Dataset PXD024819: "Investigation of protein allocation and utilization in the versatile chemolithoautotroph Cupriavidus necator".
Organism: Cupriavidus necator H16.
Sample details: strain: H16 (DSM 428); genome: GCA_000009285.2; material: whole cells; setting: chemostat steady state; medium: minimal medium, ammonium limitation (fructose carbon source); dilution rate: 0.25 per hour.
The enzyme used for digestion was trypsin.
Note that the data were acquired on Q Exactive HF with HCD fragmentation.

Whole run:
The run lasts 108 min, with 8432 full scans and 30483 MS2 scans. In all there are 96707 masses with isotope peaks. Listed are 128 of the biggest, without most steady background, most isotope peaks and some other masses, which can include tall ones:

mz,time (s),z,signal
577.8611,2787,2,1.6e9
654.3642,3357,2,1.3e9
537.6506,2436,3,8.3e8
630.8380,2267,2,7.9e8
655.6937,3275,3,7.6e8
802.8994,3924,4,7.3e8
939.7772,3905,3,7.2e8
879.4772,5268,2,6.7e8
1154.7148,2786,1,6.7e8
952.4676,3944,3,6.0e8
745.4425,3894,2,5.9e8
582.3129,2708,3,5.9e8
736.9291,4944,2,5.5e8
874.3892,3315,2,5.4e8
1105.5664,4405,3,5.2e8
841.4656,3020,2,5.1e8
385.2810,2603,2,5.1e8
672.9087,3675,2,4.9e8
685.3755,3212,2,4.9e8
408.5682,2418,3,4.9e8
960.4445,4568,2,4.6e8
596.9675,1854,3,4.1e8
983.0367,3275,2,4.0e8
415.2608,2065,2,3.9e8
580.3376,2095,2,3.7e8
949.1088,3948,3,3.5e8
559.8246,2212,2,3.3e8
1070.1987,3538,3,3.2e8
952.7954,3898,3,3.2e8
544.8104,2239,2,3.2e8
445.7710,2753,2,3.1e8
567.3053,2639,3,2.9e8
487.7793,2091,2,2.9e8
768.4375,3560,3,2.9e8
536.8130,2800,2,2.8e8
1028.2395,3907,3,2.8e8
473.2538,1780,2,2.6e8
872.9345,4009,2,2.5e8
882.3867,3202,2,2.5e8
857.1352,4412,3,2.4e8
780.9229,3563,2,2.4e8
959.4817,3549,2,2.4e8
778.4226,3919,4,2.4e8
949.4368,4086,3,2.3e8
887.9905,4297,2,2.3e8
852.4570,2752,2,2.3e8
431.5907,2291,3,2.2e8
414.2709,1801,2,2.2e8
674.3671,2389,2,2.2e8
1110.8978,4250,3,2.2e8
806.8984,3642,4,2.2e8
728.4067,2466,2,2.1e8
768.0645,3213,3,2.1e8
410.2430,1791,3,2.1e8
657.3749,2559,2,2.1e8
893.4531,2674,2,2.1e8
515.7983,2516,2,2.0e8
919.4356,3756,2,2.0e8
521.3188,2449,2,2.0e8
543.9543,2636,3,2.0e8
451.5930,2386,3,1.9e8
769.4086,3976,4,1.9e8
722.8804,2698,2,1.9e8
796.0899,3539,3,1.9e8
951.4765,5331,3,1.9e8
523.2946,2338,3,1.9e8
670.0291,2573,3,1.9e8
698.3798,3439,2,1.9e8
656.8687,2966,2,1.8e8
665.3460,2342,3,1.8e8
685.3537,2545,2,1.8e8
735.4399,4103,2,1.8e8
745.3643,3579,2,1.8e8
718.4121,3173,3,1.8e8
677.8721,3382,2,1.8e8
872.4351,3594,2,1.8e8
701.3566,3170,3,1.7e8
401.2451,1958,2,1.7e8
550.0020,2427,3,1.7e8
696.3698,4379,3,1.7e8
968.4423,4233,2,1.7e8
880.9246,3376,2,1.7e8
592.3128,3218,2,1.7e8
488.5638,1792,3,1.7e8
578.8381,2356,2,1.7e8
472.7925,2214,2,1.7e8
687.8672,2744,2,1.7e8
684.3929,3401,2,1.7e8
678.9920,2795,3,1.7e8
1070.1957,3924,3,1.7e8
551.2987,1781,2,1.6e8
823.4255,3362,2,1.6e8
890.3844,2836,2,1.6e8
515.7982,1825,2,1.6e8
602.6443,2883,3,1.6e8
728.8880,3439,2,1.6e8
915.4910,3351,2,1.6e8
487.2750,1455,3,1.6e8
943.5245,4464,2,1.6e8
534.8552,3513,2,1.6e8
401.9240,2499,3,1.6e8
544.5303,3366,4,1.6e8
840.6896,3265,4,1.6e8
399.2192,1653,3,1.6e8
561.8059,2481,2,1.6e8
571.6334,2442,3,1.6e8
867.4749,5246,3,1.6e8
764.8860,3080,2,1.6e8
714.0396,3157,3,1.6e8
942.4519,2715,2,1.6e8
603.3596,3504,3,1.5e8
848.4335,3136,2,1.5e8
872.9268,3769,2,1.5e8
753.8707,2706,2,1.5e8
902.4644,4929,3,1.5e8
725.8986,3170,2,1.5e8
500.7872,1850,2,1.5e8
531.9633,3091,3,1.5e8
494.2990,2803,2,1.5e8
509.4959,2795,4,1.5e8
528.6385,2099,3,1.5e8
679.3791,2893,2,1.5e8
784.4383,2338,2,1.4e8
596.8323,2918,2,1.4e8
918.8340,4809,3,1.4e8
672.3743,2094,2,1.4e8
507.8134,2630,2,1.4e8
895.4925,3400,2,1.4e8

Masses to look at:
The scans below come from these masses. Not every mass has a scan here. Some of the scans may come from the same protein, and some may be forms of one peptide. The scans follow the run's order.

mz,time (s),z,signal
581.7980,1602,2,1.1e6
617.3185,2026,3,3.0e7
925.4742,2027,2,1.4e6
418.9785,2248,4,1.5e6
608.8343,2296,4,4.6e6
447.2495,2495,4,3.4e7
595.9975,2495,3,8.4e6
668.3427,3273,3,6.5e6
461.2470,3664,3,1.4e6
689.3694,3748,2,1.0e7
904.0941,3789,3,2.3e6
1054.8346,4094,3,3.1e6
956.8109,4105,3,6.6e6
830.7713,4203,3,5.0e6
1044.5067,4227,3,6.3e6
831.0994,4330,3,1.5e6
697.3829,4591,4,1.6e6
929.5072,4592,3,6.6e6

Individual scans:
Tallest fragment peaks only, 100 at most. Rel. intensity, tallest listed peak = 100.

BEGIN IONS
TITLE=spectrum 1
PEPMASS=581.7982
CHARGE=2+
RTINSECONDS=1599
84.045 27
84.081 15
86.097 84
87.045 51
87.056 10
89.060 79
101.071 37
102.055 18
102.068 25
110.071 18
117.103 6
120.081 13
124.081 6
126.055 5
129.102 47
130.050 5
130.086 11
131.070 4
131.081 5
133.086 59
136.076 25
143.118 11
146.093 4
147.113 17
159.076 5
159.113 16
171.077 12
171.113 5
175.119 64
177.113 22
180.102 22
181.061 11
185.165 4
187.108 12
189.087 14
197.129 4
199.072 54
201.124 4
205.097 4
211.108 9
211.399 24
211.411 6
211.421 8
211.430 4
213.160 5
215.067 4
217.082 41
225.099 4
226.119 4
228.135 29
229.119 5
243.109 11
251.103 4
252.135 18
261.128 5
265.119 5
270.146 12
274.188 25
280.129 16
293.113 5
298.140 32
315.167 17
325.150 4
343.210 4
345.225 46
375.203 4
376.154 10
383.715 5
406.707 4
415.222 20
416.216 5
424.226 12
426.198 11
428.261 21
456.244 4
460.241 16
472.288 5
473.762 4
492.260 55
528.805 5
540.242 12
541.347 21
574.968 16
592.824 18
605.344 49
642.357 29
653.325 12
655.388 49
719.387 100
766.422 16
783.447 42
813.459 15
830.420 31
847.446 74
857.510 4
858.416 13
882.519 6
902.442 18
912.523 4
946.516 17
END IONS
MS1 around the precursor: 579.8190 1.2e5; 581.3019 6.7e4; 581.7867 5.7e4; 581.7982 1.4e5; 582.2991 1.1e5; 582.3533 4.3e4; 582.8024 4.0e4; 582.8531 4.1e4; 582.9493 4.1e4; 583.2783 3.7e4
Interpretation: ESVQNLM(ox)AVR - 99%
Source protein: Glucose-6-phosphate 1-dehydrogenase (zwf2, Q0K136)
Fragment annotation:
E-H2O immonium: 84.045
L/I immonium: 86.097
N immonium: 87.056
Q immonium: 101.071
a1: 102.055
y1: 175.119
a2: 189.087
b2-H2O: 199.072
b2: 217.082
y2: 274.188
b3-H2O: 298.140
internal-SVQ: 315.167
y3: 345.225
y7 2+: 424.226
b4-H2O: 426.198
y4-CH4SO: 428.261
y8 2+: 473.762
y4: 492.260
b5-H2O: 540.242
y5-CH4SO: 541.347
y5: 605.344
b6-H2O: 653.325
y6-CH4SO: 655.388
y6: 719.387
y7-CH4SO: 783.447
y7-NH3: 830.420
y7: 847.446
y8-CH4SO: 882.519
y8: 946.516

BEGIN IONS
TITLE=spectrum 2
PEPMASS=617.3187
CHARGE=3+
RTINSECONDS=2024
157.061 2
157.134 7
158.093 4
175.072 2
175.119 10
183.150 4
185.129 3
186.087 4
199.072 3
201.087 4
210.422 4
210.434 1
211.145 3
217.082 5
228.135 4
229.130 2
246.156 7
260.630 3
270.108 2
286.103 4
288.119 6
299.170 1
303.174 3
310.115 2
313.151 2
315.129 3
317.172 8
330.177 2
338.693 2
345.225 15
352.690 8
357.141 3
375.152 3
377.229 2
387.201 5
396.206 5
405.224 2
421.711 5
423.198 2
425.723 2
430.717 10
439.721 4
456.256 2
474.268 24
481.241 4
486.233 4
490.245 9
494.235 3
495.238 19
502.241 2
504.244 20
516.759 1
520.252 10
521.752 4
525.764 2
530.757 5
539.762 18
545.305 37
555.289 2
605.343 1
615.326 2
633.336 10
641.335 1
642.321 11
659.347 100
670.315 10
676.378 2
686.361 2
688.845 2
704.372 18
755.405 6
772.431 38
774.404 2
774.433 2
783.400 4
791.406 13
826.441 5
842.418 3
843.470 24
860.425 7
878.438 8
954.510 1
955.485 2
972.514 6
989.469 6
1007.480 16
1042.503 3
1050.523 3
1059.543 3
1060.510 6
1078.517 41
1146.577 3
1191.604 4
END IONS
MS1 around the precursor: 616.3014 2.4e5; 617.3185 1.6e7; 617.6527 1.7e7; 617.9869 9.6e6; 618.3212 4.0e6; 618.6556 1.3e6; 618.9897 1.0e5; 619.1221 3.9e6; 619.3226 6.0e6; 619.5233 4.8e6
Interpretation: PLGHDLASSEAINAEVAR - 99%
Source protein: Glucose-6-phosphate 1-dehydrogenase (zwf2, Q0K136)
Fragment annotation:
internal-SS-H2O: 157.061
internal-LA-CO: 157.134
y1-NH3: 158.093
internal-SS: 175.072
y1: 175.119
a2: 183.150
internal-LA: 185.129
internal-NA: 186.087
internal-SE-H2O: 199.072
internal-EA: 201.087
b2: 211.145
internal-SE: 217.082
internal-IN: 228.135
y2-NH3: 229.130
y2: 246.156
b5 2+: 260.630
internal-SEA-H2O: 270.108
internal-SEA: 288.119
internal-AIN: 299.170
internal-GHD: 310.115
internal-NAE: 315.129
b6 2+: 317.172
y6 2+: 330.177
y3: 345.225
b7 2+: 352.690
internal-ASSE: 375.152
a4: 377.229
b8-H2O 2+: 387.201
b8 2+: 396.206
b4: 405.224
internal-LGHD: 423.198
b9-H2O 2+: 430.717
b9 2+: 439.721
y4-H2O: 456.256
y4: 474.268
b10-H2O 2+: 495.238
b5-H2O: 502.241
b10 2+: 504.244
b5: 520.252
b11-H2O 2+: 530.757
b11 2+: 539.762
y5: 545.305
a6: 605.343
b6-H2O: 615.326
b6: 633.336
y6-H2O: 641.335
y6-NH3: 642.321
y6: 659.347
a7: 676.378
b7-H2O: 686.361
b14 2+: 688.845
b7: 704.372
y7-NH3: 755.405
y7: 772.431
b8: 791.406
y8-NH3: 826.441
y8: 843.470
b9-H2O: 860.425
b9: 878.438
y9-H2O: 954.510
y9-NH3: 955.485
y9: 972.514
b10-H2O: 989.469
b10: 1007.480
a11: 1050.523
y10: 1059.543
b11-H2O: 1060.510
b11: 1078.517
y11: 1146.577
b12: 1191.604

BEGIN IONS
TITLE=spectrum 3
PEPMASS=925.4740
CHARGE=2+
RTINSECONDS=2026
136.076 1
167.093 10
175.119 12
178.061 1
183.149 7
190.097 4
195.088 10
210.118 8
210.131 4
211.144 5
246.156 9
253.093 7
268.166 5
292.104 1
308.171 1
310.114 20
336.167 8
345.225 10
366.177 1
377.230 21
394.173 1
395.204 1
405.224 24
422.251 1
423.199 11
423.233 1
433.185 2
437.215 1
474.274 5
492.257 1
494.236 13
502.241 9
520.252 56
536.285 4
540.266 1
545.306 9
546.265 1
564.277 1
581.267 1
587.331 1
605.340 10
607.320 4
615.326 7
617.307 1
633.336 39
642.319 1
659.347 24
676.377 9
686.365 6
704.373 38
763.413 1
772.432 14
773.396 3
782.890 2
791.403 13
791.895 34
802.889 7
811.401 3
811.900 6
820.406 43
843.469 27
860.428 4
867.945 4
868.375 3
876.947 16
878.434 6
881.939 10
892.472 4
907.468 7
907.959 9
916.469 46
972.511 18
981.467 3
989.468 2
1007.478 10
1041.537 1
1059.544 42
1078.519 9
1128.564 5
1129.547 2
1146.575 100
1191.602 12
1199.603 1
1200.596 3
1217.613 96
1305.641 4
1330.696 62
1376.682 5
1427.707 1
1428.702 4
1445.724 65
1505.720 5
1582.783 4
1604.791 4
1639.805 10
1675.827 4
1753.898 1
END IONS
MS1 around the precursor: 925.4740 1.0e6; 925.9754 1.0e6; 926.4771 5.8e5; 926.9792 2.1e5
Same neutral mass as scan 2, in a different charge state and at about the same time. The peaks in common include that scan's y3, y5, y6, y7, y8, y9, y10 and y11.
Interpretation: PLGHDLASSEAINAEVAR - 99%
Source protein: Glucose-6-phosphate 1-dehydrogenase (zwf2, Q0K136)
Fragment annotation:
internal-GH-CO: 167.093
y1: 175.119
a2: 183.149
internal-GH: 195.088
b2: 211.144
y2: 246.156
internal-HD: 253.093
b3: 268.166
internal-LGH: 308.171
internal-GHD: 310.114
y3: 345.225
internal-HDL: 366.177
a4: 377.230
b4: 405.224
internal-LGHD: 423.199
internal-HDLA: 437.215
a5: 492.257
b5-H2O: 502.241
b5: 520.252
y5: 545.306
a6: 605.340
b6-H2O: 615.326
b6: 633.336
y6-NH3: 642.319
y6: 659.347
a7: 676.377
b7-H2O: 686.365
b7: 704.373
a8: 763.413
y7: 772.432
b8-H2O: 773.396
y15-H2O 2+: 782.890
b8: 791.403
y15 2+: 791.895
y16-H2O 2+: 811.401
y16-NH3 2+: 811.900
y16 2+: 820.406
y8: 843.469
b9-H2O: 860.428
y17-H2O 2+: 867.945
y17 2+: 876.947
b9: 878.434
p-H2O 2+: 916.469
y9: 972.511
b10-H2O: 989.468
b10: 1007.478
y10-H2O: 1041.537
y10: 1059.544
b11: 1078.519
y11-H2O: 1128.564
y11-NH3: 1129.547
y11: 1146.575
b12: 1191.602
y12-H2O: 1199.603
y12-NH3: 1200.596
y12: 1217.613
b13: 1305.641
y13: 1330.696
b14: 1376.682
y14-H2O: 1427.707
y14-NH3: 1428.702
y14: 1445.724
b15: 1505.720
y15: 1582.783
b16: 1604.791
y16: 1639.805
b17: 1675.827

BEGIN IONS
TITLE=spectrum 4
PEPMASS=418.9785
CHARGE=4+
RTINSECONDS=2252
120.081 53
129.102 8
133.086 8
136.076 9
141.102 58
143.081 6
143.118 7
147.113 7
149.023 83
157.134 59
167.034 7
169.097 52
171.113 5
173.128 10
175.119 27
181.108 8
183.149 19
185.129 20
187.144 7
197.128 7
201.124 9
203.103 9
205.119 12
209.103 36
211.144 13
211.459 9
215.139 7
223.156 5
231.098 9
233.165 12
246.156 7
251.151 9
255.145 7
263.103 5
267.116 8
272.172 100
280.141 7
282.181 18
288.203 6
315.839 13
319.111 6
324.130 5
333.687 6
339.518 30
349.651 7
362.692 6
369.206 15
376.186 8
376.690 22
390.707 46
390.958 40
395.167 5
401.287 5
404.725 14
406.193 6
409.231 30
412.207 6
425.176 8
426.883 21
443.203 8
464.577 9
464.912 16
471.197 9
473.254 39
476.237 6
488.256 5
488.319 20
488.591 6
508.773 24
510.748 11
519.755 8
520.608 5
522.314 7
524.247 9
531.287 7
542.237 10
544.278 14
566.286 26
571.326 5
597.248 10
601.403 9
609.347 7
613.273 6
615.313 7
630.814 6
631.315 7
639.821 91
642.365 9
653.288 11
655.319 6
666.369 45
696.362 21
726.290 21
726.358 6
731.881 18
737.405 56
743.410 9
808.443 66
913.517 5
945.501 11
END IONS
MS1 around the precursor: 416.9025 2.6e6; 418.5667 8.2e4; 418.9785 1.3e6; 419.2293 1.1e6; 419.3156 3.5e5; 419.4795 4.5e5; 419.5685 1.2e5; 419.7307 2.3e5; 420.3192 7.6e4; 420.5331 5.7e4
Interpretation: LPALFDAHAAGSLHPR - 99%
Source protein: Glucose-6-phosphate 1-dehydrogenase (zwf2, Q0K136)
Fragment annotation:
F immonium: 120.081
internal-PA-CO: 141.102
internal-AA: 143.081
internal-AL-CO: 157.134
internal-PA: 169.097
internal-SL-CO: 173.128
y1: 175.119
internal-AH-CO: 181.108
a2: 183.149
internal-AL: 185.129
internal-SL: 201.124
y3 2+: 205.119
internal-AH: 209.103
b2: 211.144
internal-LH-CO: 223.156
internal-LH: 251.151
y2-NH3: 255.145
internal-FD: 263.103
y2: 272.172
internal-AHA: 280.141
b3: 282.181
y9 3+: 315.839
internal-DAH: 324.130
y6 2+: 333.687
y10 3+: 339.518
y7 2+: 369.206
internal-LFD: 376.186
y15 4+: 390.707
y15 4+ 13C: 390.958
internal-DAHA: 395.167
y8 2+: 404.725
y3: 409.231
y12 3+: 426.883
y13 3+: 464.577
internal-FDAH: 471.197
y9 2+: 473.254
y14 3+: 488.256
y14 3+ 13C: 488.591
y10 2+: 508.773
y15 3+: 520.608
y4: 522.314
internal-PALFD: 544.278
y11 2+: 566.286
y5: 609.347
internal-PALFDA: 615.313
y12-H2O 2+: 630.814
y12-H2O 2+ 13C: 631.315
y12 2+: 639.821
y6: 666.369
y13 2+: 696.362
y14 2+: 731.881
y7: 737.405
y8: 808.443
y9: 945.501

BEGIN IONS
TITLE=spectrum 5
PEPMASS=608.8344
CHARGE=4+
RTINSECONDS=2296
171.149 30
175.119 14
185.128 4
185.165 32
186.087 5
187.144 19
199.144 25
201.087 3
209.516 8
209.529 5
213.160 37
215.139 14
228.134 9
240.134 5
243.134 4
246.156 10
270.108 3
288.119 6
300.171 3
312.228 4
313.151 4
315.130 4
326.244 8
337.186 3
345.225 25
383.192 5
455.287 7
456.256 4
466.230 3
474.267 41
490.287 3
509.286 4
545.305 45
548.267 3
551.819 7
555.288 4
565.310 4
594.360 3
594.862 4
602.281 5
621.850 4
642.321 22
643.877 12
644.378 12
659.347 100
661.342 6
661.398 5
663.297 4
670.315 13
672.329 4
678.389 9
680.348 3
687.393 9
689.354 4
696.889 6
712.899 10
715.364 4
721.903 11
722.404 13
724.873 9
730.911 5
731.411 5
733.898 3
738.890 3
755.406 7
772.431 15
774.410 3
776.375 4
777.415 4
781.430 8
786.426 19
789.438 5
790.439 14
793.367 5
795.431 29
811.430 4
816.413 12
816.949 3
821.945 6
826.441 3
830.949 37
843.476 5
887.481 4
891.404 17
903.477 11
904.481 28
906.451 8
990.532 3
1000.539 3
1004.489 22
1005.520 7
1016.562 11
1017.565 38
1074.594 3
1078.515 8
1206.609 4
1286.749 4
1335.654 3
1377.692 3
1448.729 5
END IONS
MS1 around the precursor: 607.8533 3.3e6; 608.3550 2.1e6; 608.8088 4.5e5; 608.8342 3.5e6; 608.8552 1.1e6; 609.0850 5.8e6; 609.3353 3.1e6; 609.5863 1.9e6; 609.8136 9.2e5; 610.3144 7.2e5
Relative to scan 2, this peptide measures about 582.37 Da heavier. Shared peaks include that scan's y1, y2, y3, y4, y5, y6, y7 and y8. Shifted by that mass, divided by the ion's charge: that scan's b5 2+ to 551.819 (b10 2+ here), b7 to 1286.749 (b12 here), b7 2+ to 643.877 (b12 2+ here), b8 2+ to 687.393 (b13 2+ here), b9 2+ to 730.911 (b14 2+ here).
Interpretation: IVLEKPLGHDLASSEAINAEVAR - 99%
Source protein: Glucose-6-phosphate 1-dehydrogenase (zwf2, Q0K136)
Fragment annotation:
y1: 175.119
internal-LA: 185.128
a2: 185.165
internal-NA: 186.087
internal-EA: 201.087
b2: 213.160
internal-LE-CO: 215.139
internal-IN: 228.134
internal-LE: 243.134
y2: 246.156
internal-SEA-H2O: 270.108
internal-SEA: 288.119
internal-NAE: 315.130
b3: 326.244
y3: 345.225
b4: 455.287
y4-H2O: 456.256
y4: 474.267
y5: 545.305
b10 2+: 551.819
y6-NH3: 642.321
b12 2+: 643.877
b12 2+ 13C: 644.378
y6: 659.347
b13-H2O 2+: 678.389
b13 2+: 687.393
b14-H2O 2+: 721.903
b14-H2O 2+ 13C: 722.404
b14 2+: 730.911
b14 2+ 13C: 731.411
y7-NH3: 755.406
y7: 772.431
b15-H2O 2+: 786.426
b15 2+: 795.431
b16-H2O 2+: 821.945
y8-NH3: 826.441
b16 2+: 830.949
y8: 843.476
b12: 1286.749
Likely interfering peptide: VVINEAVELTK (2+, m/z 607.85): b2 199.144, b3 312.228, y4 490.287, y7 789.438, y8 903.477, y9 1016.562

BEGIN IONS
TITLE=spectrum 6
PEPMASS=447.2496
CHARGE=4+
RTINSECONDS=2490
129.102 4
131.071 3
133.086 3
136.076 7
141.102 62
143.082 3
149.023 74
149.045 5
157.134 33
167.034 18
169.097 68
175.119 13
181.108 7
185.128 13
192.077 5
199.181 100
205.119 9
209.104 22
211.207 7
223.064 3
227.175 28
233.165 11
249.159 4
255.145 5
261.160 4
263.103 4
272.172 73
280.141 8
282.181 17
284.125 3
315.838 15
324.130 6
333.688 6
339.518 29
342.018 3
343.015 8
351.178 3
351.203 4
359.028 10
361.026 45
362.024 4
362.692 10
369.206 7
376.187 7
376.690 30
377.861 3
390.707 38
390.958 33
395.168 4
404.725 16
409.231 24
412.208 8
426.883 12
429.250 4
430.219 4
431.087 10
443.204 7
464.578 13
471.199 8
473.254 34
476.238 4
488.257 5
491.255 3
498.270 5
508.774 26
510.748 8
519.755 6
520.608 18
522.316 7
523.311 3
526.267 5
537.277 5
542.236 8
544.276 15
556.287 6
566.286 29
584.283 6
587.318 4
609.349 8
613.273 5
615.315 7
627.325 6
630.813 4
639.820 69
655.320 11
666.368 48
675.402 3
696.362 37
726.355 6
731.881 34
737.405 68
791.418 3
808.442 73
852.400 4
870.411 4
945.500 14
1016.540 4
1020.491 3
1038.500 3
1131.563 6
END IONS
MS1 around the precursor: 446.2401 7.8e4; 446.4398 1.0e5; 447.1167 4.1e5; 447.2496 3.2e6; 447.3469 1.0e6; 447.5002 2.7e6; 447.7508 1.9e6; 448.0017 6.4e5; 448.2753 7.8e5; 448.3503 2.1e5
Against scan 4, the neutral mass is about 113.08 Da heavier. Recurring here: that scan's y12 2+, y12 3+, y13 2+, y13 3+, y14 2+, y14 3+, y15 3+ and y15 4+.
Interpretation: LLPALFDAHAAGSLHPR - 99%
Source protein: Glucose-6-phosphate 1-dehydrogenase (zwf2, Q0K136)
Fragment annotation:
internal-PA-CO: 141.102
internal-AA: 143.082
internal-AL-CO: 157.134
internal-PA: 169.097
y1: 175.119
internal-AH-CO: 181.108
internal-AL: 185.128
a2: 199.181
y3 2+: 205.119
internal-AH: 209.104
b2: 227.175
internal-LF-CO: 233.165
y2-NH3: 255.145
internal-LF: 261.160
internal-FD: 263.103
y2: 272.172
internal-AHA: 280.141
internal-LPA: 282.181
y9 3+: 315.838
internal-DAH: 324.130
y6 2+: 333.688
y10 3+: 339.518
internal-AHAA: 351.178
y7 2+: 369.206
internal-LFD: 376.187
y11 3+: 377.861
y15 4+: 390.707
y15 4+ 13C: 390.958
internal-DAHA: 395.168
y8 2+: 404.725
y3: 409.231
y12 3+: 426.883
internal-PALF: 429.250
y13 3+: 464.578
internal-FDAH: 471.199
y9 2+: 473.254
y14 3+: 488.257
y10 2+: 508.774
y15 3+: 520.608
y4: 522.316
internal-PALFD: 544.276
y11 2+: 566.286
y5: 609.349
internal-PALFDA: 615.315
y12-H2O 2+: 630.813
y12 2+: 639.820
y6: 666.368
y13 2+: 696.362
y14 2+: 731.881
y7: 737.405
y8-NH3: 791.418
y8: 808.442
y9: 945.500
y10: 1016.540
y11: 1131.563

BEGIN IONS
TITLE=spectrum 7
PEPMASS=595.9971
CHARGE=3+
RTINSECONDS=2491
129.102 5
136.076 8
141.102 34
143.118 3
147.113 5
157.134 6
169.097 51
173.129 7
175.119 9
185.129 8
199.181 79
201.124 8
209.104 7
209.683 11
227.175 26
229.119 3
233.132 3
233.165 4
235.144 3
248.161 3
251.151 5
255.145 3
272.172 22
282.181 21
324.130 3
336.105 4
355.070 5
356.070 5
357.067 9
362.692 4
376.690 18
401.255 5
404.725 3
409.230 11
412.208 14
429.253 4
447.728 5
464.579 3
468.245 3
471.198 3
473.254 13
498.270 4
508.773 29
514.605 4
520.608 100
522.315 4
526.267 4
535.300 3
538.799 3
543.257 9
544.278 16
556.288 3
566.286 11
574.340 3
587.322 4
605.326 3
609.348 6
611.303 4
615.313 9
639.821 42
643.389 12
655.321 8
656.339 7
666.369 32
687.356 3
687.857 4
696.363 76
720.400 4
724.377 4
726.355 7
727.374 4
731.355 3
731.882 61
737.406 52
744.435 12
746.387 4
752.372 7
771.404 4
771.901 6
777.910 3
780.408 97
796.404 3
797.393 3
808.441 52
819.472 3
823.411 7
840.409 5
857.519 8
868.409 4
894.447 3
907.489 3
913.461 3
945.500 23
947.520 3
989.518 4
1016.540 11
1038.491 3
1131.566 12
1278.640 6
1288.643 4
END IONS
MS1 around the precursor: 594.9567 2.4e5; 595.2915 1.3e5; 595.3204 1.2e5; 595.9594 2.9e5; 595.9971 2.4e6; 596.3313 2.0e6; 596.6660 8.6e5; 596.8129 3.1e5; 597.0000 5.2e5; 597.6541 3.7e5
Same neutral mass as scan 6, at another charge and at about the same time. Shared peaks include scan 6's y10, y10 2+, y11, y11 2+, y12 2+, y13 2+, y14 2+ and y15 3+.
Interpretation: LLPALFDAHAAGSLHPR - 99%
Source protein: Glucose-6-phosphate 1-dehydrogenase (zwf2, Q0K136)
Fragment annotation:
internal-PA-CO: 141.102
internal-AL-CO: 157.134
internal-PA: 169.097
internal-SL-CO: 173.129
y1: 175.119
internal-AL: 185.129
a2: 199.181
internal-SL: 201.124
internal-AH: 209.104
b2: 227.175
internal-LH: 251.151
y2-NH3: 255.145
y2: 272.172
internal-LPA: 282.181
internal-DAH: 324.130
y8 2+: 404.725
y3: 409.230
internal-PALF: 429.253
internal-FDAH: 471.198
y9 2+: 473.254
y10 2+: 508.773
y15 3+: 520.608
y4: 522.315
internal-PALFD: 544.278
y11 2+: 566.286
y5: 609.348
internal-PALFDA: 615.313
y12 2+: 639.821
y6: 666.369
y13-H2O 2+: 687.356
y13-H2O 2+ 13C: 687.857
y13 2+: 696.363
y14 2+: 731.882
y7: 737.406
y15-H2O 2+: 771.404
y15-NH3 2+: 771.901
y15 2+: 780.408
y8: 808.441
y9: 945.500
y10: 1016.540
y11: 1131.566
y12: 1278.640

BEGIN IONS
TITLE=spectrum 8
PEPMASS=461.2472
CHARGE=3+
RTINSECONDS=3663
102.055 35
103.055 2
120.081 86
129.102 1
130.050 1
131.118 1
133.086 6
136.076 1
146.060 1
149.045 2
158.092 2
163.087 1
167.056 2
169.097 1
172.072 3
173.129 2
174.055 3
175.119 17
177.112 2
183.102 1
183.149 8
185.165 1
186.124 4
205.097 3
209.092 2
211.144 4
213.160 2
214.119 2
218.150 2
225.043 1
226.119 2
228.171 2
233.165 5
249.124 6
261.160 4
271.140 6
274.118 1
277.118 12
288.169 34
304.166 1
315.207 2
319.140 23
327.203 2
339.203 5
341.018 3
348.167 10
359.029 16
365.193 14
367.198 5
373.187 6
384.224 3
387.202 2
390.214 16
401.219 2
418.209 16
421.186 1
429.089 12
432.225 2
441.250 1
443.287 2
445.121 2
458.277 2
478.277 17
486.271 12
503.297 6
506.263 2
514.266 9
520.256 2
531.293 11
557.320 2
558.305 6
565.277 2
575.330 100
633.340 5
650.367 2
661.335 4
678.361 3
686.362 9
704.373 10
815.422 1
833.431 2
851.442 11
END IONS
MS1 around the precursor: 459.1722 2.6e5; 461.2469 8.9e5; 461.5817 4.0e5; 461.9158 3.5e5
Interpretation: FGNVLFEPLW(kyn)R - 90%
Source protein: Glucose-6-phosphate 1-dehydrogenase (zwf2, Q0K136)
Fragment annotation:
E immonium: 102.055
F immonium: 120.081
y1-NH3: 158.092
internal-GN: 172.072
y1: 175.119
y2 2+: 183.102
internal-PL-CO: 183.149
internal-VL-CO: 185.165
internal-NV-CO: 186.124
b2: 205.097
internal-PL: 211.144
internal-VL: 213.160
internal-NV: 214.119
internal-LF-CO: 233.165
internal-FE-CO: 249.124
internal-LF: 261.160
internal-GNV: 271.140
internal-FE: 277.118
y4 2+: 288.169
internal-LW(kyn): 304.166
b3: 319.140
internal-NVL: 327.203
y2-NH3: 348.167
y2: 365.193
internal-GNVL: 384.224
a4: 390.214
internal-PLW(kyn): 401.219
b4: 418.209
y3: 478.277
a5: 503.297
b5-NH3: 514.266
b5: 531.293
y4-H2O: 557.320
y4-NH3: 558.305
y4: 575.330
a6: 650.367
b6-NH3: 661.335
b6: 678.361
y5-H2O: 686.362
y5: 704.373
y6-H2O: 833.431
y6: 851.442

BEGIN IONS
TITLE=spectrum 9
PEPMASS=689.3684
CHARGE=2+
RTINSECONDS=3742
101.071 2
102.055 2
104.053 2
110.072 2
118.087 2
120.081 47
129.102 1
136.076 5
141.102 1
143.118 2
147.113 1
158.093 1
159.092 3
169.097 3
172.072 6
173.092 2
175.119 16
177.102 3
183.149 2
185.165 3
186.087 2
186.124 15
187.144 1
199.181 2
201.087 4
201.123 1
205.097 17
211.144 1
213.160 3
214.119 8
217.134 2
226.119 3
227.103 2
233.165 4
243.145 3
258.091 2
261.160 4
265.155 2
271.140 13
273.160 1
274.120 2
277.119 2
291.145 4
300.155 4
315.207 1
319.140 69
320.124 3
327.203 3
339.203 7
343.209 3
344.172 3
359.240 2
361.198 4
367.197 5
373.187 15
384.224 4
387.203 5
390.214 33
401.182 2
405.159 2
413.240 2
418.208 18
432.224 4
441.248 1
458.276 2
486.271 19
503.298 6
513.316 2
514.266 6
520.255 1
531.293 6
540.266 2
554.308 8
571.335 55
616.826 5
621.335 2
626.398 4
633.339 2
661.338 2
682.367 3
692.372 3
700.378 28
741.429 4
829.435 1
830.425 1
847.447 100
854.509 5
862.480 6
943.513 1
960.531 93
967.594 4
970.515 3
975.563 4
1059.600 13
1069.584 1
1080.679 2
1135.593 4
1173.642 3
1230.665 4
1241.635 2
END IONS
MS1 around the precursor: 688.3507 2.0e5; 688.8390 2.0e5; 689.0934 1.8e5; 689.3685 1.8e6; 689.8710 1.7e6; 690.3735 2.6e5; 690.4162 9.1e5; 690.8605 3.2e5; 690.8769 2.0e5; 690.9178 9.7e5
Against scan 8, the neutral mass is about 4.00 Da lighter. The peaks in common include scan 8's b2, b3, b4, b5 and y1. Moved by the same mass: scan 8's y2 to 361.198, y4 to 571.335, y5 to 700.378, y6 to 847.447.
Interpretation: FGNVLFEPLWR - 99%
Source protein: Glucose-6-phosphate 1-dehydrogenase (zwf2, Q0K136)
Fragment annotation:
E immonium: 102.055
F immonium: 120.081
y1-NH3: 158.093
W immonium: 159.092
internal-GN: 172.072
y1: 175.119
a2: 177.102
internal-PL-CO: 183.149
internal-VL-CO: 185.165
internal-NV-CO: 186.124
b2: 205.097
internal-PL: 211.144
internal-VL: 213.160
internal-NV: 214.119
internal-EP: 227.103
internal-LF-CO: 233.165
internal-LF: 261.160
internal-GNV: 271.140
internal-FE: 277.119
a3: 291.145
b3: 319.140
internal-NVL: 327.203
y2-NH3: 344.172
y2: 361.198
internal-GNVL: 384.224
a4: 390.214
b4-NH3: 401.182
b4: 418.208
a5: 503.298
b5-NH3: 514.266
b5: 531.293
y4-NH3: 554.308
y4: 571.335
b6-NH3: 661.338
y5-H2O: 682.367
y5: 700.378
y6-H2O: 829.435
y6-NH3: 830.425
y6: 847.447
y7-NH3: 943.513
y7: 960.531
y8: 1059.600
y9: 1173.642
y10: 1230.665

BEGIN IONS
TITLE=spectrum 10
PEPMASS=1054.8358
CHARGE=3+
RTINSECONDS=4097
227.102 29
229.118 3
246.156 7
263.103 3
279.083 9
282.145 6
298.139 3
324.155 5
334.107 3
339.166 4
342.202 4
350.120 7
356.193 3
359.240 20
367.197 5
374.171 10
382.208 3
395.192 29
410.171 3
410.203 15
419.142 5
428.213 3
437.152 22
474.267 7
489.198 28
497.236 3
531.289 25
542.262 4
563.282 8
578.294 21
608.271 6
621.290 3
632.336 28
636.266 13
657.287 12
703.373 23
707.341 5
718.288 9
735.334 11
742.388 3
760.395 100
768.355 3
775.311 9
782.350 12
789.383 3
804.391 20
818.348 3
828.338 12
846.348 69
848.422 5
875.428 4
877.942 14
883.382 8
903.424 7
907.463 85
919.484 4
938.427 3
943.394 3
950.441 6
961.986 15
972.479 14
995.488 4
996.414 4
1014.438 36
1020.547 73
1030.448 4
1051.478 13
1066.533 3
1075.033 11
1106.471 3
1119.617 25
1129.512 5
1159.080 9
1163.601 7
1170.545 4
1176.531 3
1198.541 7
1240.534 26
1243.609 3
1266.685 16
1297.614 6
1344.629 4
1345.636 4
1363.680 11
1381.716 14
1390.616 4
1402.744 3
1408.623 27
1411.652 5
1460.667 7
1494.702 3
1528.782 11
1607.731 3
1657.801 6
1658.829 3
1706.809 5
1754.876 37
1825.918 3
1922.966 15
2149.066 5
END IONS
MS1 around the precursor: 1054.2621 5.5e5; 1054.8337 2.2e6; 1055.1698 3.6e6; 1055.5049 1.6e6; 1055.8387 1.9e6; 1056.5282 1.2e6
Interpretation: M(ox)MASP(ox)PAGAPAPEPAPEFDFVLFGATGDLAR - 35%; or M(ox)MASPP(ox)AGAPAPEPAPEFDFVLFGATGDLAR - 35%; or MM(ox)ASP(ox)PAGAPAPEPAPEFDFVLFGATGDLAR - 15%; or MM(ox)ASPP(ox)AGAPAPEPAPEFDFVLFGATGDLAR - 15%
The site of the modification is ambiguous.
Source protein: Glucose-6-phosphate 1-dehydrogenase (zwf2, Q0K136)
Fragment annotation (top candidate):
internal-PE: 227.102
internal-DL: 229.118
y2: 246.156
internal-FD: 263.103
b2: 279.083
internal-P(ox)PA: 282.145
internal-SP(ox)P: 298.139
internal-PEP: 324.155
internal-P(ox)PAG: 339.166
b3: 350.120
y3: 359.240
internal-PEF: 374.171
internal-PAPE: 395.192
internal-FDF: 410.171
internal-P(ox)PAGA: 410.203
b4-H2O: 419.142
b4: 437.152
y4: 474.267
internal-PEFD: 489.198
y5: 531.289
internal-PAPEF: 542.262
internal-PAPEPA: 563.282
internal-PEPAPE: 621.290
y6: 632.336
internal-PEFDF: 636.266
internal-PAPEFD: 657.287
y7: 703.373
b7: 718.288
internal-PEFDFV: 735.334
y8-H2O: 742.388
y8: 760.395
b8: 775.311
b9-CH4SO: 782.350
b9-H2O: 828.338
b9: 846.348
y16 2+: 877.942
y9: 907.463
b10: 943.394
b11-CH4SO: 950.441
y18 2+: 961.986
b11: 1014.438
y10: 1020.547
y20 2+: 1075.033
y11: 1119.617
y22 2+: 1159.080
b13-CH4SO: 1176.531
b13: 1240.534
y12: 1266.685
b15-CH4SO: 1344.629
b15-CH4SO 13C: 1345.636
y27 2+: 1363.680
y13: 1381.716
b15-H2O: 1390.616
b15: 1408.623
y14: 1528.782
y16: 1754.876
y17: 1825.918
y18: 1922.966
y20: 2149.066

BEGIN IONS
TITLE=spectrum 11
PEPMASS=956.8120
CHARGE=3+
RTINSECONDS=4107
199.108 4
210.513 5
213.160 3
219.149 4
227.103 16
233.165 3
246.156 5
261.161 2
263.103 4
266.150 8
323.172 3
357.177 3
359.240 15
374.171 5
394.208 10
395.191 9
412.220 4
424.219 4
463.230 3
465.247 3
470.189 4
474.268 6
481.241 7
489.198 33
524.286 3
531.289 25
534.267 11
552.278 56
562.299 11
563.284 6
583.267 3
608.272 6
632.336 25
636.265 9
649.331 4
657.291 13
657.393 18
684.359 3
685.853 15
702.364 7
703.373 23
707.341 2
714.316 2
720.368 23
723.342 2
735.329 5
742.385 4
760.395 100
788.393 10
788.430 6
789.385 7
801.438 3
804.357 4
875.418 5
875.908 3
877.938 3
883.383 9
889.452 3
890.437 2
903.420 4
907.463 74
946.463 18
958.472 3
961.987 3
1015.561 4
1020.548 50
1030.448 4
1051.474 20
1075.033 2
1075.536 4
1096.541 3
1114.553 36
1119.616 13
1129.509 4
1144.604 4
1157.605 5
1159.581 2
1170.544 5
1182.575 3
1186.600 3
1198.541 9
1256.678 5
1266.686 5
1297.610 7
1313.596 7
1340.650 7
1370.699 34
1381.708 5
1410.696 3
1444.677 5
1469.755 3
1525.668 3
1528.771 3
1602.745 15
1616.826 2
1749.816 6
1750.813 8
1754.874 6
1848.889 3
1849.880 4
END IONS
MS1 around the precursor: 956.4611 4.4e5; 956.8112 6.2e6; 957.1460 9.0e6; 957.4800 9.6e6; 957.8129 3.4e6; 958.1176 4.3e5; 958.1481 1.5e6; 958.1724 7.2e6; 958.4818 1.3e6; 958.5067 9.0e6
Interpretation: ASPPAGAPAPEPAPEFDFVLFGATGDLAR - 99%
Source protein: Glucose-6-phosphate 1-dehydrogenase (zwf2, Q0K136)
Fragment annotation:
internal-PE-CO: 199.108
internal-VL: 213.160
internal-PE: 227.103
internal-LF-CO: 233.165
y2: 246.156
internal-LF: 261.161
internal-FD: 263.103
y5 2+: 266.150
internal-PPAG: 323.172
internal-GDLA: 357.177
y3: 359.240
internal-PEF: 374.171
internal-PPAGA: 394.208
internal-PAPE: 395.191
b5: 424.219
b6-H2O: 463.230
internal-PAGAPA: 465.247
y4: 474.268
b6: 481.241
internal-PEFD: 489.198
a7: 524.286
y5: 531.289
b7-H2O: 534.267
b7: 552.278
internal-PAPEPA: 563.284
y6: 632.336
internal-PEFDF: 636.265
b8: 649.331
internal-PAPEFD: 657.291
b9-H2O: 702.364
y7: 703.373
b9: 720.368
y8-H2O: 742.385
y8: 760.395
y16 2+: 877.938
y9-H2O: 889.452
y9-NH3: 890.437
y9: 907.463
b11: 946.463
y18 2+: 961.987
y10: 1020.548
y20 2+: 1075.033
y20 2+ 13C: 1075.536
b13-H2O: 1096.541
b13: 1114.553
y11: 1119.616
y12: 1266.686
b15: 1340.650
y13: 1381.708
y14: 1528.771
b17: 1602.745
b18: 1749.816
b18 13C: 1750.813
y16: 1754.874
b19: 1848.889
b19 13C: 1849.880

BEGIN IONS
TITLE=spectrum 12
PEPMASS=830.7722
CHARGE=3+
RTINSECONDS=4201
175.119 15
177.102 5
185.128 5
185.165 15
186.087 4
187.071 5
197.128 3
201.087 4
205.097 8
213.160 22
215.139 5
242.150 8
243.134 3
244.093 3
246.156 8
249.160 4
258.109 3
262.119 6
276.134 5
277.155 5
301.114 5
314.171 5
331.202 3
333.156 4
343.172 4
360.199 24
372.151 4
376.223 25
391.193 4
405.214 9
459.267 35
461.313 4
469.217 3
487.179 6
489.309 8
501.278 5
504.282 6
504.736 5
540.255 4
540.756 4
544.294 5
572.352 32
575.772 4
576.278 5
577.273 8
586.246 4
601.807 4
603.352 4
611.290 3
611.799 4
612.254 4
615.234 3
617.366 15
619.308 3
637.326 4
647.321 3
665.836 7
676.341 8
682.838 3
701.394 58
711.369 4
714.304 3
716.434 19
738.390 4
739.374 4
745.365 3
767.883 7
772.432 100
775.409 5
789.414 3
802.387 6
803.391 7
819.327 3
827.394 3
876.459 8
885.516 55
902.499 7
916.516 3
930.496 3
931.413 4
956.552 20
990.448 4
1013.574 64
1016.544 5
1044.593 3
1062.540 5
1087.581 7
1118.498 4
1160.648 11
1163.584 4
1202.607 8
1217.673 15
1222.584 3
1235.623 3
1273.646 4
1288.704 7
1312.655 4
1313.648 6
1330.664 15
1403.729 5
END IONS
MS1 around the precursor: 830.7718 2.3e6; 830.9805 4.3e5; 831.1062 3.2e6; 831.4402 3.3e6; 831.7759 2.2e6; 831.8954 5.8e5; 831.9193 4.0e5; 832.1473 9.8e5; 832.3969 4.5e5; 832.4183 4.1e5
Interpretation: IVYLQVDANADAGFGALAELVNAR - 99%
Source protein: Glucose-6-phosphate 1-dehydrogenase (zwf2, Q0K136)
Fragment annotation:
y1: 175.119
internal-GF-CO: 177.102
internal-AL: 185.128
a2: 185.165
internal-AN: 186.087
internal-DA: 187.071
internal-AE: 201.087
internal-GF: 205.097
b2: 213.160
internal-EL-CO: 215.139
internal-LQ: 242.150
internal-EL: 243.134
internal-DAG: 244.093
y2: 246.156
internal-YL-CO: 249.160
internal-ADA: 258.109
internal-GFG: 262.119
internal-AGF: 276.134
internal-YL: 277.155
internal-DAN: 301.114
internal-LAE: 314.171
internal-AGFG: 333.156
y3-NH3: 343.172
y3: 360.199
internal-DANA: 372.151
b3: 376.223
internal-YLQ: 405.214
y4: 459.267
a4: 461.313
b4: 489.309
internal-VYLQ: 504.282
y5: 572.352
b5: 617.366
y6: 701.394
b6: 716.434
y7: 772.432
y8: 885.516
b8: 902.499
y9: 956.552
y10: 1013.574
b9: 1016.544
b10: 1087.581
y11: 1160.648
b11: 1202.607
y12: 1217.673
b12: 1273.646
y13: 1288.704
b13-H2O: 1312.655
b13-NH3: 1313.648
b13: 1330.664
y14: 1403.729

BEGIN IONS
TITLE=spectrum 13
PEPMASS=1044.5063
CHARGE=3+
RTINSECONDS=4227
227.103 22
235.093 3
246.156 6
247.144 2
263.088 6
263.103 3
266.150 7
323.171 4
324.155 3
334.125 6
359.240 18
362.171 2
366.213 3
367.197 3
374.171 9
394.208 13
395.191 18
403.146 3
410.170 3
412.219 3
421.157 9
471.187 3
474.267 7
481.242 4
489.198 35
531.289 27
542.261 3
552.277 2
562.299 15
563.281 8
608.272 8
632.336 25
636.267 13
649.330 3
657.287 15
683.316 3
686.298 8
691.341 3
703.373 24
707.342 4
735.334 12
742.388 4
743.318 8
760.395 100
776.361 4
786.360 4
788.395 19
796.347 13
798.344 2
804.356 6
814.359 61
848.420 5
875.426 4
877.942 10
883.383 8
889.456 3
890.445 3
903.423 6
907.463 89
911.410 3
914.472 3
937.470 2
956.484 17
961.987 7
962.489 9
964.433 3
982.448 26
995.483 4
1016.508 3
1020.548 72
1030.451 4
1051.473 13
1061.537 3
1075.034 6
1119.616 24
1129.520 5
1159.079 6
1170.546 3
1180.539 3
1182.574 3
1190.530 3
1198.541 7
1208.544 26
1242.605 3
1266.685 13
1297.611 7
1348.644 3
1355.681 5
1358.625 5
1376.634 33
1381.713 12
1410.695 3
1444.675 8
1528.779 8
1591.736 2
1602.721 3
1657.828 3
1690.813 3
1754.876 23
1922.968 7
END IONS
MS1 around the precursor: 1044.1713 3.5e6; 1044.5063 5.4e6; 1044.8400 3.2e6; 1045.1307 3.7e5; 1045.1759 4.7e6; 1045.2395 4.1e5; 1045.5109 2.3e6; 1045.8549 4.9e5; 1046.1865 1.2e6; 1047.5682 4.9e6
Interpretation: MMASPPAGAPAPEPAPEFDFVLFGATGDLAR picked at isotope +1 - 99%
Source protein: Glucose-6-phosphate 1-dehydrogenase (zwf2, Q0K136)
Fragment annotation:
internal-PE: 227.103
a2: 235.093
y2: 246.156
internal-FV: 247.144
b2: 263.088
internal-FD: 263.103
y5 2+: 266.150
internal-PPAG: 323.171
internal-PEP: 324.155
b3: 334.125
y3: 359.240
internal-DFV: 362.171
internal-PEF: 374.171
internal-PPAGA: 394.208
internal-PAPE: 395.191
b4-H2O: 403.146
internal-FDF: 410.170
b4: 421.157
y4: 474.267
internal-PEFD: 489.198
y5: 531.289
internal-PAPEF: 542.261
internal-PAPEPA: 563.281
y6: 632.336
internal-PEFDF: 636.267
internal-PAPEFD: 657.287
b7: 686.298
y7: 703.373
internal-PEFDFV: 735.334
y8-H2O: 742.388
b8: 743.318
y8: 760.395
a9: 786.360
b9-H2O: 796.347
b9: 814.359
y16 2+: 877.942
y9-H2O: 889.456
y9-NH3: 890.445
y9: 907.463
b10: 911.410
y18 2+: 961.987
y18 2+ 13C: 962.489
b11-H2O: 964.433
b11: 982.448
y10: 1020.548
y20 2+: 1075.034
y11: 1119.616
y22 2+: 1159.079
b13-H2O: 1190.530
b13: 1208.544
y12: 1266.685
a15: 1348.644
y27 2+: 1355.681
b15-H2O: 1358.625
b15: 1376.634
y13: 1381.713
y14: 1528.779
b17: 1602.721
y15: 1657.828
y16: 1754.876
y18: 1922.968

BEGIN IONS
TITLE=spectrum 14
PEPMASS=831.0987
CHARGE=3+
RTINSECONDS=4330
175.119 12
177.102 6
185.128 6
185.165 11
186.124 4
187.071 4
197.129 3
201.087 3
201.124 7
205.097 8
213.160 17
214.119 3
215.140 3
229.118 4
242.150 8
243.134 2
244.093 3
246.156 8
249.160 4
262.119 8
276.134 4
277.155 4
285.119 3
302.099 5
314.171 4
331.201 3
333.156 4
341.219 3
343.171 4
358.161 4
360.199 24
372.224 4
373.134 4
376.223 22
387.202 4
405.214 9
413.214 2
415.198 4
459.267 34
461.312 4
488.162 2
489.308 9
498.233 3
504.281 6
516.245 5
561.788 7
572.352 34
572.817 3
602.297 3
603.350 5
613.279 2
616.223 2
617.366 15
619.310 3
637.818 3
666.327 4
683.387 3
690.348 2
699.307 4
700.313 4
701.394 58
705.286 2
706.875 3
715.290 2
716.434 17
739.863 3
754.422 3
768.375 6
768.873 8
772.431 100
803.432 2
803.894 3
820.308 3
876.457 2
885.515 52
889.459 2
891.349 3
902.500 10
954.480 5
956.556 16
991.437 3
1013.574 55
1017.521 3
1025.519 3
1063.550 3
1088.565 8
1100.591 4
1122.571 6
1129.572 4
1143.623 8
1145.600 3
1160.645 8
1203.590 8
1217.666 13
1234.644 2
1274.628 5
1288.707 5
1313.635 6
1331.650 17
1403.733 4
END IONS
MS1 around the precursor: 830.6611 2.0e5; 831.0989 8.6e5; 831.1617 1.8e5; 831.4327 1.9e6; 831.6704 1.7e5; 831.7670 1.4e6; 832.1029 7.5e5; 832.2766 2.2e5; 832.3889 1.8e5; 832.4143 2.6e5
Relative to scan 12, this peptide measures about 0.98 Da heavier. Recurring here: scan 12's y7, y8, y9, y10, y11, y12, y13 and y14. Moved by the same mass: that scan's b9 to 1017.521, b10 to 1088.565, b11 to 1203.590, b12 to 1274.628, b13 to 1331.650.
Interpretation: IVYLQVDAN(deam)ADAGFGALAELVNAR - 98%
Source protein: Glucose-6-phosphate 1-dehydrogenase (zwf2, Q0K136)
Fragment annotation:
y1: 175.119
internal-GF-CO: 177.102
internal-AL: 185.128
a2: 185.165
internal-VN-CO: 186.124
internal-DA: 187.071
internal-AE: 201.087
internal-GF: 205.097
b2: 213.160
internal-VN: 214.119
internal-EL-CO: 215.140
internal-LQ: 242.150
internal-EL: 243.134
internal-DAG: 244.093
y2: 246.156
internal-YL-CO: 249.160
internal-GFG: 262.119
internal-AGF: 276.134
internal-YL: 277.155
internal-DAN(deam): 302.099
internal-LAE: 314.171
internal-AGFG: 333.156
internal-LQV: 341.219
y3-NH3: 343.171
y3: 360.199
internal-DAN(deam)A: 373.134
b3: 376.223
internal-YLQ: 405.214
y4: 459.267
a4: 461.312
b4: 489.308
internal-VYLQ: 504.281
y5: 572.352
b5: 617.366
y6-H2O: 683.387
y6: 701.394
b6: 716.434
y7-H2O: 754.422
y7: 772.431
y8: 885.515
b8: 902.500
y9: 956.556
y10: 1013.574
b9: 1017.521
b10: 1088.565
y11-NH3: 1143.623
y11: 1160.645
b11: 1203.590
y12: 1217.666
b12: 1274.628
y13: 1288.707
b13-H2O: 1313.635
b13: 1331.650
y14: 1403.733

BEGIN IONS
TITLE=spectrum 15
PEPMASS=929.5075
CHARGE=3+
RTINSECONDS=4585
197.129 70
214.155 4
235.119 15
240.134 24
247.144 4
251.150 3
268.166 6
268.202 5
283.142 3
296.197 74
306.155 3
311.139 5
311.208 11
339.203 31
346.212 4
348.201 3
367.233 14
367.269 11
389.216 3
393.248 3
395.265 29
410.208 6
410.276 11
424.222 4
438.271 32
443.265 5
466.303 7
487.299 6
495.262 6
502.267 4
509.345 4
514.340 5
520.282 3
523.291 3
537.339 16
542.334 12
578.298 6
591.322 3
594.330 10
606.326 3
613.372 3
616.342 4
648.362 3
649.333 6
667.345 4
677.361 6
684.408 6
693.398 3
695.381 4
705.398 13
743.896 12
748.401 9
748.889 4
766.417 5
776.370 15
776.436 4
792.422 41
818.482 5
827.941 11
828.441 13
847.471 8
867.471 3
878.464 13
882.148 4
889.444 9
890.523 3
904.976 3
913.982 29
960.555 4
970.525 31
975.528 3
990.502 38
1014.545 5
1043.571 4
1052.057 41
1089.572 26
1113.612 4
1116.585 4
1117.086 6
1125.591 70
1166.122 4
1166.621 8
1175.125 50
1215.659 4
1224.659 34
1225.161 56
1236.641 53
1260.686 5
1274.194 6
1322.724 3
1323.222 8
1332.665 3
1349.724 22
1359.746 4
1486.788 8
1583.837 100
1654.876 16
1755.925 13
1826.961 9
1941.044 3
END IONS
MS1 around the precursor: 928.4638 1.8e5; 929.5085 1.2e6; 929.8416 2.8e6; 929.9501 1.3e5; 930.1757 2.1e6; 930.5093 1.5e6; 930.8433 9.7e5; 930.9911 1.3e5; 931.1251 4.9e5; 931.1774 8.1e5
Interpretation: AAPVVVFYLATAPHLFVTIC(cam)EQLAR - 99%
Source protein: Glucose-6-phosphate 1-dehydrogenase (zwf2, Q0K136)
Fragment annotation:
internal-PV: 197.129
internal-PH: 235.119
b3: 240.134
internal-VF: 247.144
internal-HL: 251.150
internal-APV: 268.166
internal-FY-CO: 283.142
internal-PVV: 296.197
internal-APH: 306.155
internal-FY: 311.139
a4: 311.208
b4: 339.203
internal-VVF: 346.212
internal-PHL: 348.201
internal-APVV: 367.233
internal-PVVV: 395.265
internal-VFY: 410.208
a5: 410.276
internal-FYL: 424.222
b5: 438.271
y4: 487.299
internal-FYLA: 495.262
a6: 509.345
internal-VFYL: 523.291
b6: 537.339
internal-PVVVF: 542.334
y5: 616.342
b7: 684.408
internal-PVVVFY: 705.398
y12 2+: 743.896
y6: 776.370
y13 2+: 792.422
y14 2+: 827.941
y14 2+ 13C: 828.441
b8: 847.471
y15 2+: 878.464
y23 3+: 882.148
y16-H2O 2+: 904.976
y16 2+: 913.982
b9: 960.555
y17 2+: 970.525
y8: 990.502
y18 2+: 1052.057
y9: 1089.572
y19-H2O 2+: 1116.585
y19-NH3 2+: 1117.086
y19 2+: 1125.591
y20-H2O 2+: 1166.122
y20-NH3 2+: 1166.621
y20 2+: 1175.125
y21-H2O 2+: 1215.659
y21 2+: 1224.659
y21 2+ 13C: 1225.161
y10: 1236.641
y22 2+: 1274.194
y23 2+: 1322.724
y23 2+ 13C: 1323.222
y11: 1349.724
y12: 1486.788
y13: 1583.837
y14: 1654.876
y15: 1755.925
y16: 1826.961

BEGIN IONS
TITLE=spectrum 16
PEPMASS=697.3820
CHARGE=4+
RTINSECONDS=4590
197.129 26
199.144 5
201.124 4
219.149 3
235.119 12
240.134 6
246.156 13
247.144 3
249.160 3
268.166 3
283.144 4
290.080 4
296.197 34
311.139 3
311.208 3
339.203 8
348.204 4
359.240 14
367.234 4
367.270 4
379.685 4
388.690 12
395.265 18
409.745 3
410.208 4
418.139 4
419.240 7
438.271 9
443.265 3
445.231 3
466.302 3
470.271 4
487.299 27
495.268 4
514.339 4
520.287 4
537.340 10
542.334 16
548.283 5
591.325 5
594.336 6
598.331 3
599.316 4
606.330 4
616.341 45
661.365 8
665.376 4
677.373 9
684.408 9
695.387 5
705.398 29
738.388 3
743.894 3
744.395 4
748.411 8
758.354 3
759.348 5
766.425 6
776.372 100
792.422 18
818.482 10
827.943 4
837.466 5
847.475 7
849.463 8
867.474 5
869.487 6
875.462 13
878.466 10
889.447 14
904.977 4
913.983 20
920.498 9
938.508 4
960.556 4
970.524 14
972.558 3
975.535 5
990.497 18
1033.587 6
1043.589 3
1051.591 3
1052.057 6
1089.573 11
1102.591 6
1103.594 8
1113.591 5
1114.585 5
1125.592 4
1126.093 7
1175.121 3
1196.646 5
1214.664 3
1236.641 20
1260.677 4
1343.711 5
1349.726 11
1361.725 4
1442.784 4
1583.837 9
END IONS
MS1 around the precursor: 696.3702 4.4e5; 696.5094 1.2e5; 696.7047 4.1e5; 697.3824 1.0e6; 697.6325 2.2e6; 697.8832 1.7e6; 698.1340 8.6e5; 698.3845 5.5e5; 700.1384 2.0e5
Same neutral mass as scan 15, at another charge and at about the same time. Shared peaks include scan 15's y13 2+, y14 2+, y15 2+, y16 2+, y17 2+, y18 2+, y19 2+ and y20 2+.
Interpretation: AAPVVVFYLATAPHLFVTIC(cam)EQLAR - 99%
Source protein: Glucose-6-phosphate 1-dehydrogenase (zwf2, Q0K136)
Fragment annotation:
internal-PV: 197.129
internal-VV: 199.144
internal-VT: 201.124
internal-VF-CO: 219.149
internal-PH: 235.119
b3: 240.134
y2: 246.156
internal-VF: 247.144
internal-APV: 268.166
internal-FY-CO: 283.144
internal-C(cam)E: 290.080
internal-PVV: 296.197
internal-FY: 311.139
a4: 311.208
b4: 339.203
internal-PHL: 348.204
y3: 359.240
internal-APVV: 367.234
y6-H2O 2+: 379.685
y6 2+: 388.690
internal-PVVV: 395.265
internal-VFY: 410.208
internal-C(cam)EQ: 418.139
internal-APHL: 419.240
b5: 438.271
y7 2+: 445.231
y4-NH3: 470.271
y4: 487.299
internal-PHLF: 495.268
b6: 537.340
internal-PVVVF: 542.334
internal-PHLFV: 594.336
y5-H2O: 598.331
y5-NH3: 599.316
y5: 616.341
b7: 684.408
internal-PHLFVT: 695.387
internal-PVVVFY: 705.398
y12 2+: 743.894
y12 2+ 13C: 744.395
y6-H2O: 758.354
y6-NH3: 759.348
y6: 776.372
y13 2+: 792.422
y14 2+: 827.943
b8: 847.475
y15 2+: 878.466
y16-H2O 2+: 904.977
y16 2+: 913.983
b9: 960.556
y17 2+: 970.524
y8: 990.497
y18 2+: 1052.057
y9: 1089.573
y19 2+: 1125.592
y19 2+ 13C: 1126.093
y20 2+: 1175.121
y10: 1236.641
y11: 1349.726
y13: 1583.837

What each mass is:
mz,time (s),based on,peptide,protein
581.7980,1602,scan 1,ESVQNLM(ox)AVR,zwf2
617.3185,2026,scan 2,PLGHDLASSEAINAEVAR,zwf2
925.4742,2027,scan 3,PLGHDLASSEAINAEVAR,zwf2
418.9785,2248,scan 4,LPALFDAHAAGSLHPR,zwf2
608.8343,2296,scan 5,IVLEKPLGHDLASSEAINAEVAR,zwf2
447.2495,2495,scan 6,LLPALFDAHAAGSLHPR,zwf2
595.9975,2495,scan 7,LLPALFDAHAAGSLHPR,zwf2
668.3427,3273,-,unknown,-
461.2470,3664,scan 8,FGNVLFEPLW(kyn)R,zwf2
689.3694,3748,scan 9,FGNVLFEPLWR,zwf2
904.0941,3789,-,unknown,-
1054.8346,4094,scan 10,M(ox)MASP(ox)PAGAPAPEPAPEFDFVLFGATGDLAR (site uncertain),zwf2
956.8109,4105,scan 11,ASPPAGAPAPEPAPEFDFVLFGATGDLAR,zwf2
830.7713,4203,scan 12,IVYLQVDANADAGFGALAELVNAR,zwf2
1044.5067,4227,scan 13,MMASPPAGAPAPEPAPEFDFVLFGATGDLAR picked at isotope +1,zwf2
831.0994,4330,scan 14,IVYLQVDAN(deam)ADAGFGALAELVNAR,zwf2
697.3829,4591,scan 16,AAPVVVFYLATAPHLFVTIC(cam)EQLAR,zwf2
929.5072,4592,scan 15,AAPVVVFYLATAPHLFVTIC(cam)EQLAR,zwf2

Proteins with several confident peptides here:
- Scans 1, 2, 3, 4, 5, 6, 7, 8, 9, 10, 11, 12, 13, 14, 15 and 16: 10 peptides of Glucose-6-phosphate 1-dehydrogenase (zwf2, Q0K136). These scans cover residues 1-31, 34-50, 94-142, 152-174 and 191-211 of its 498 residues.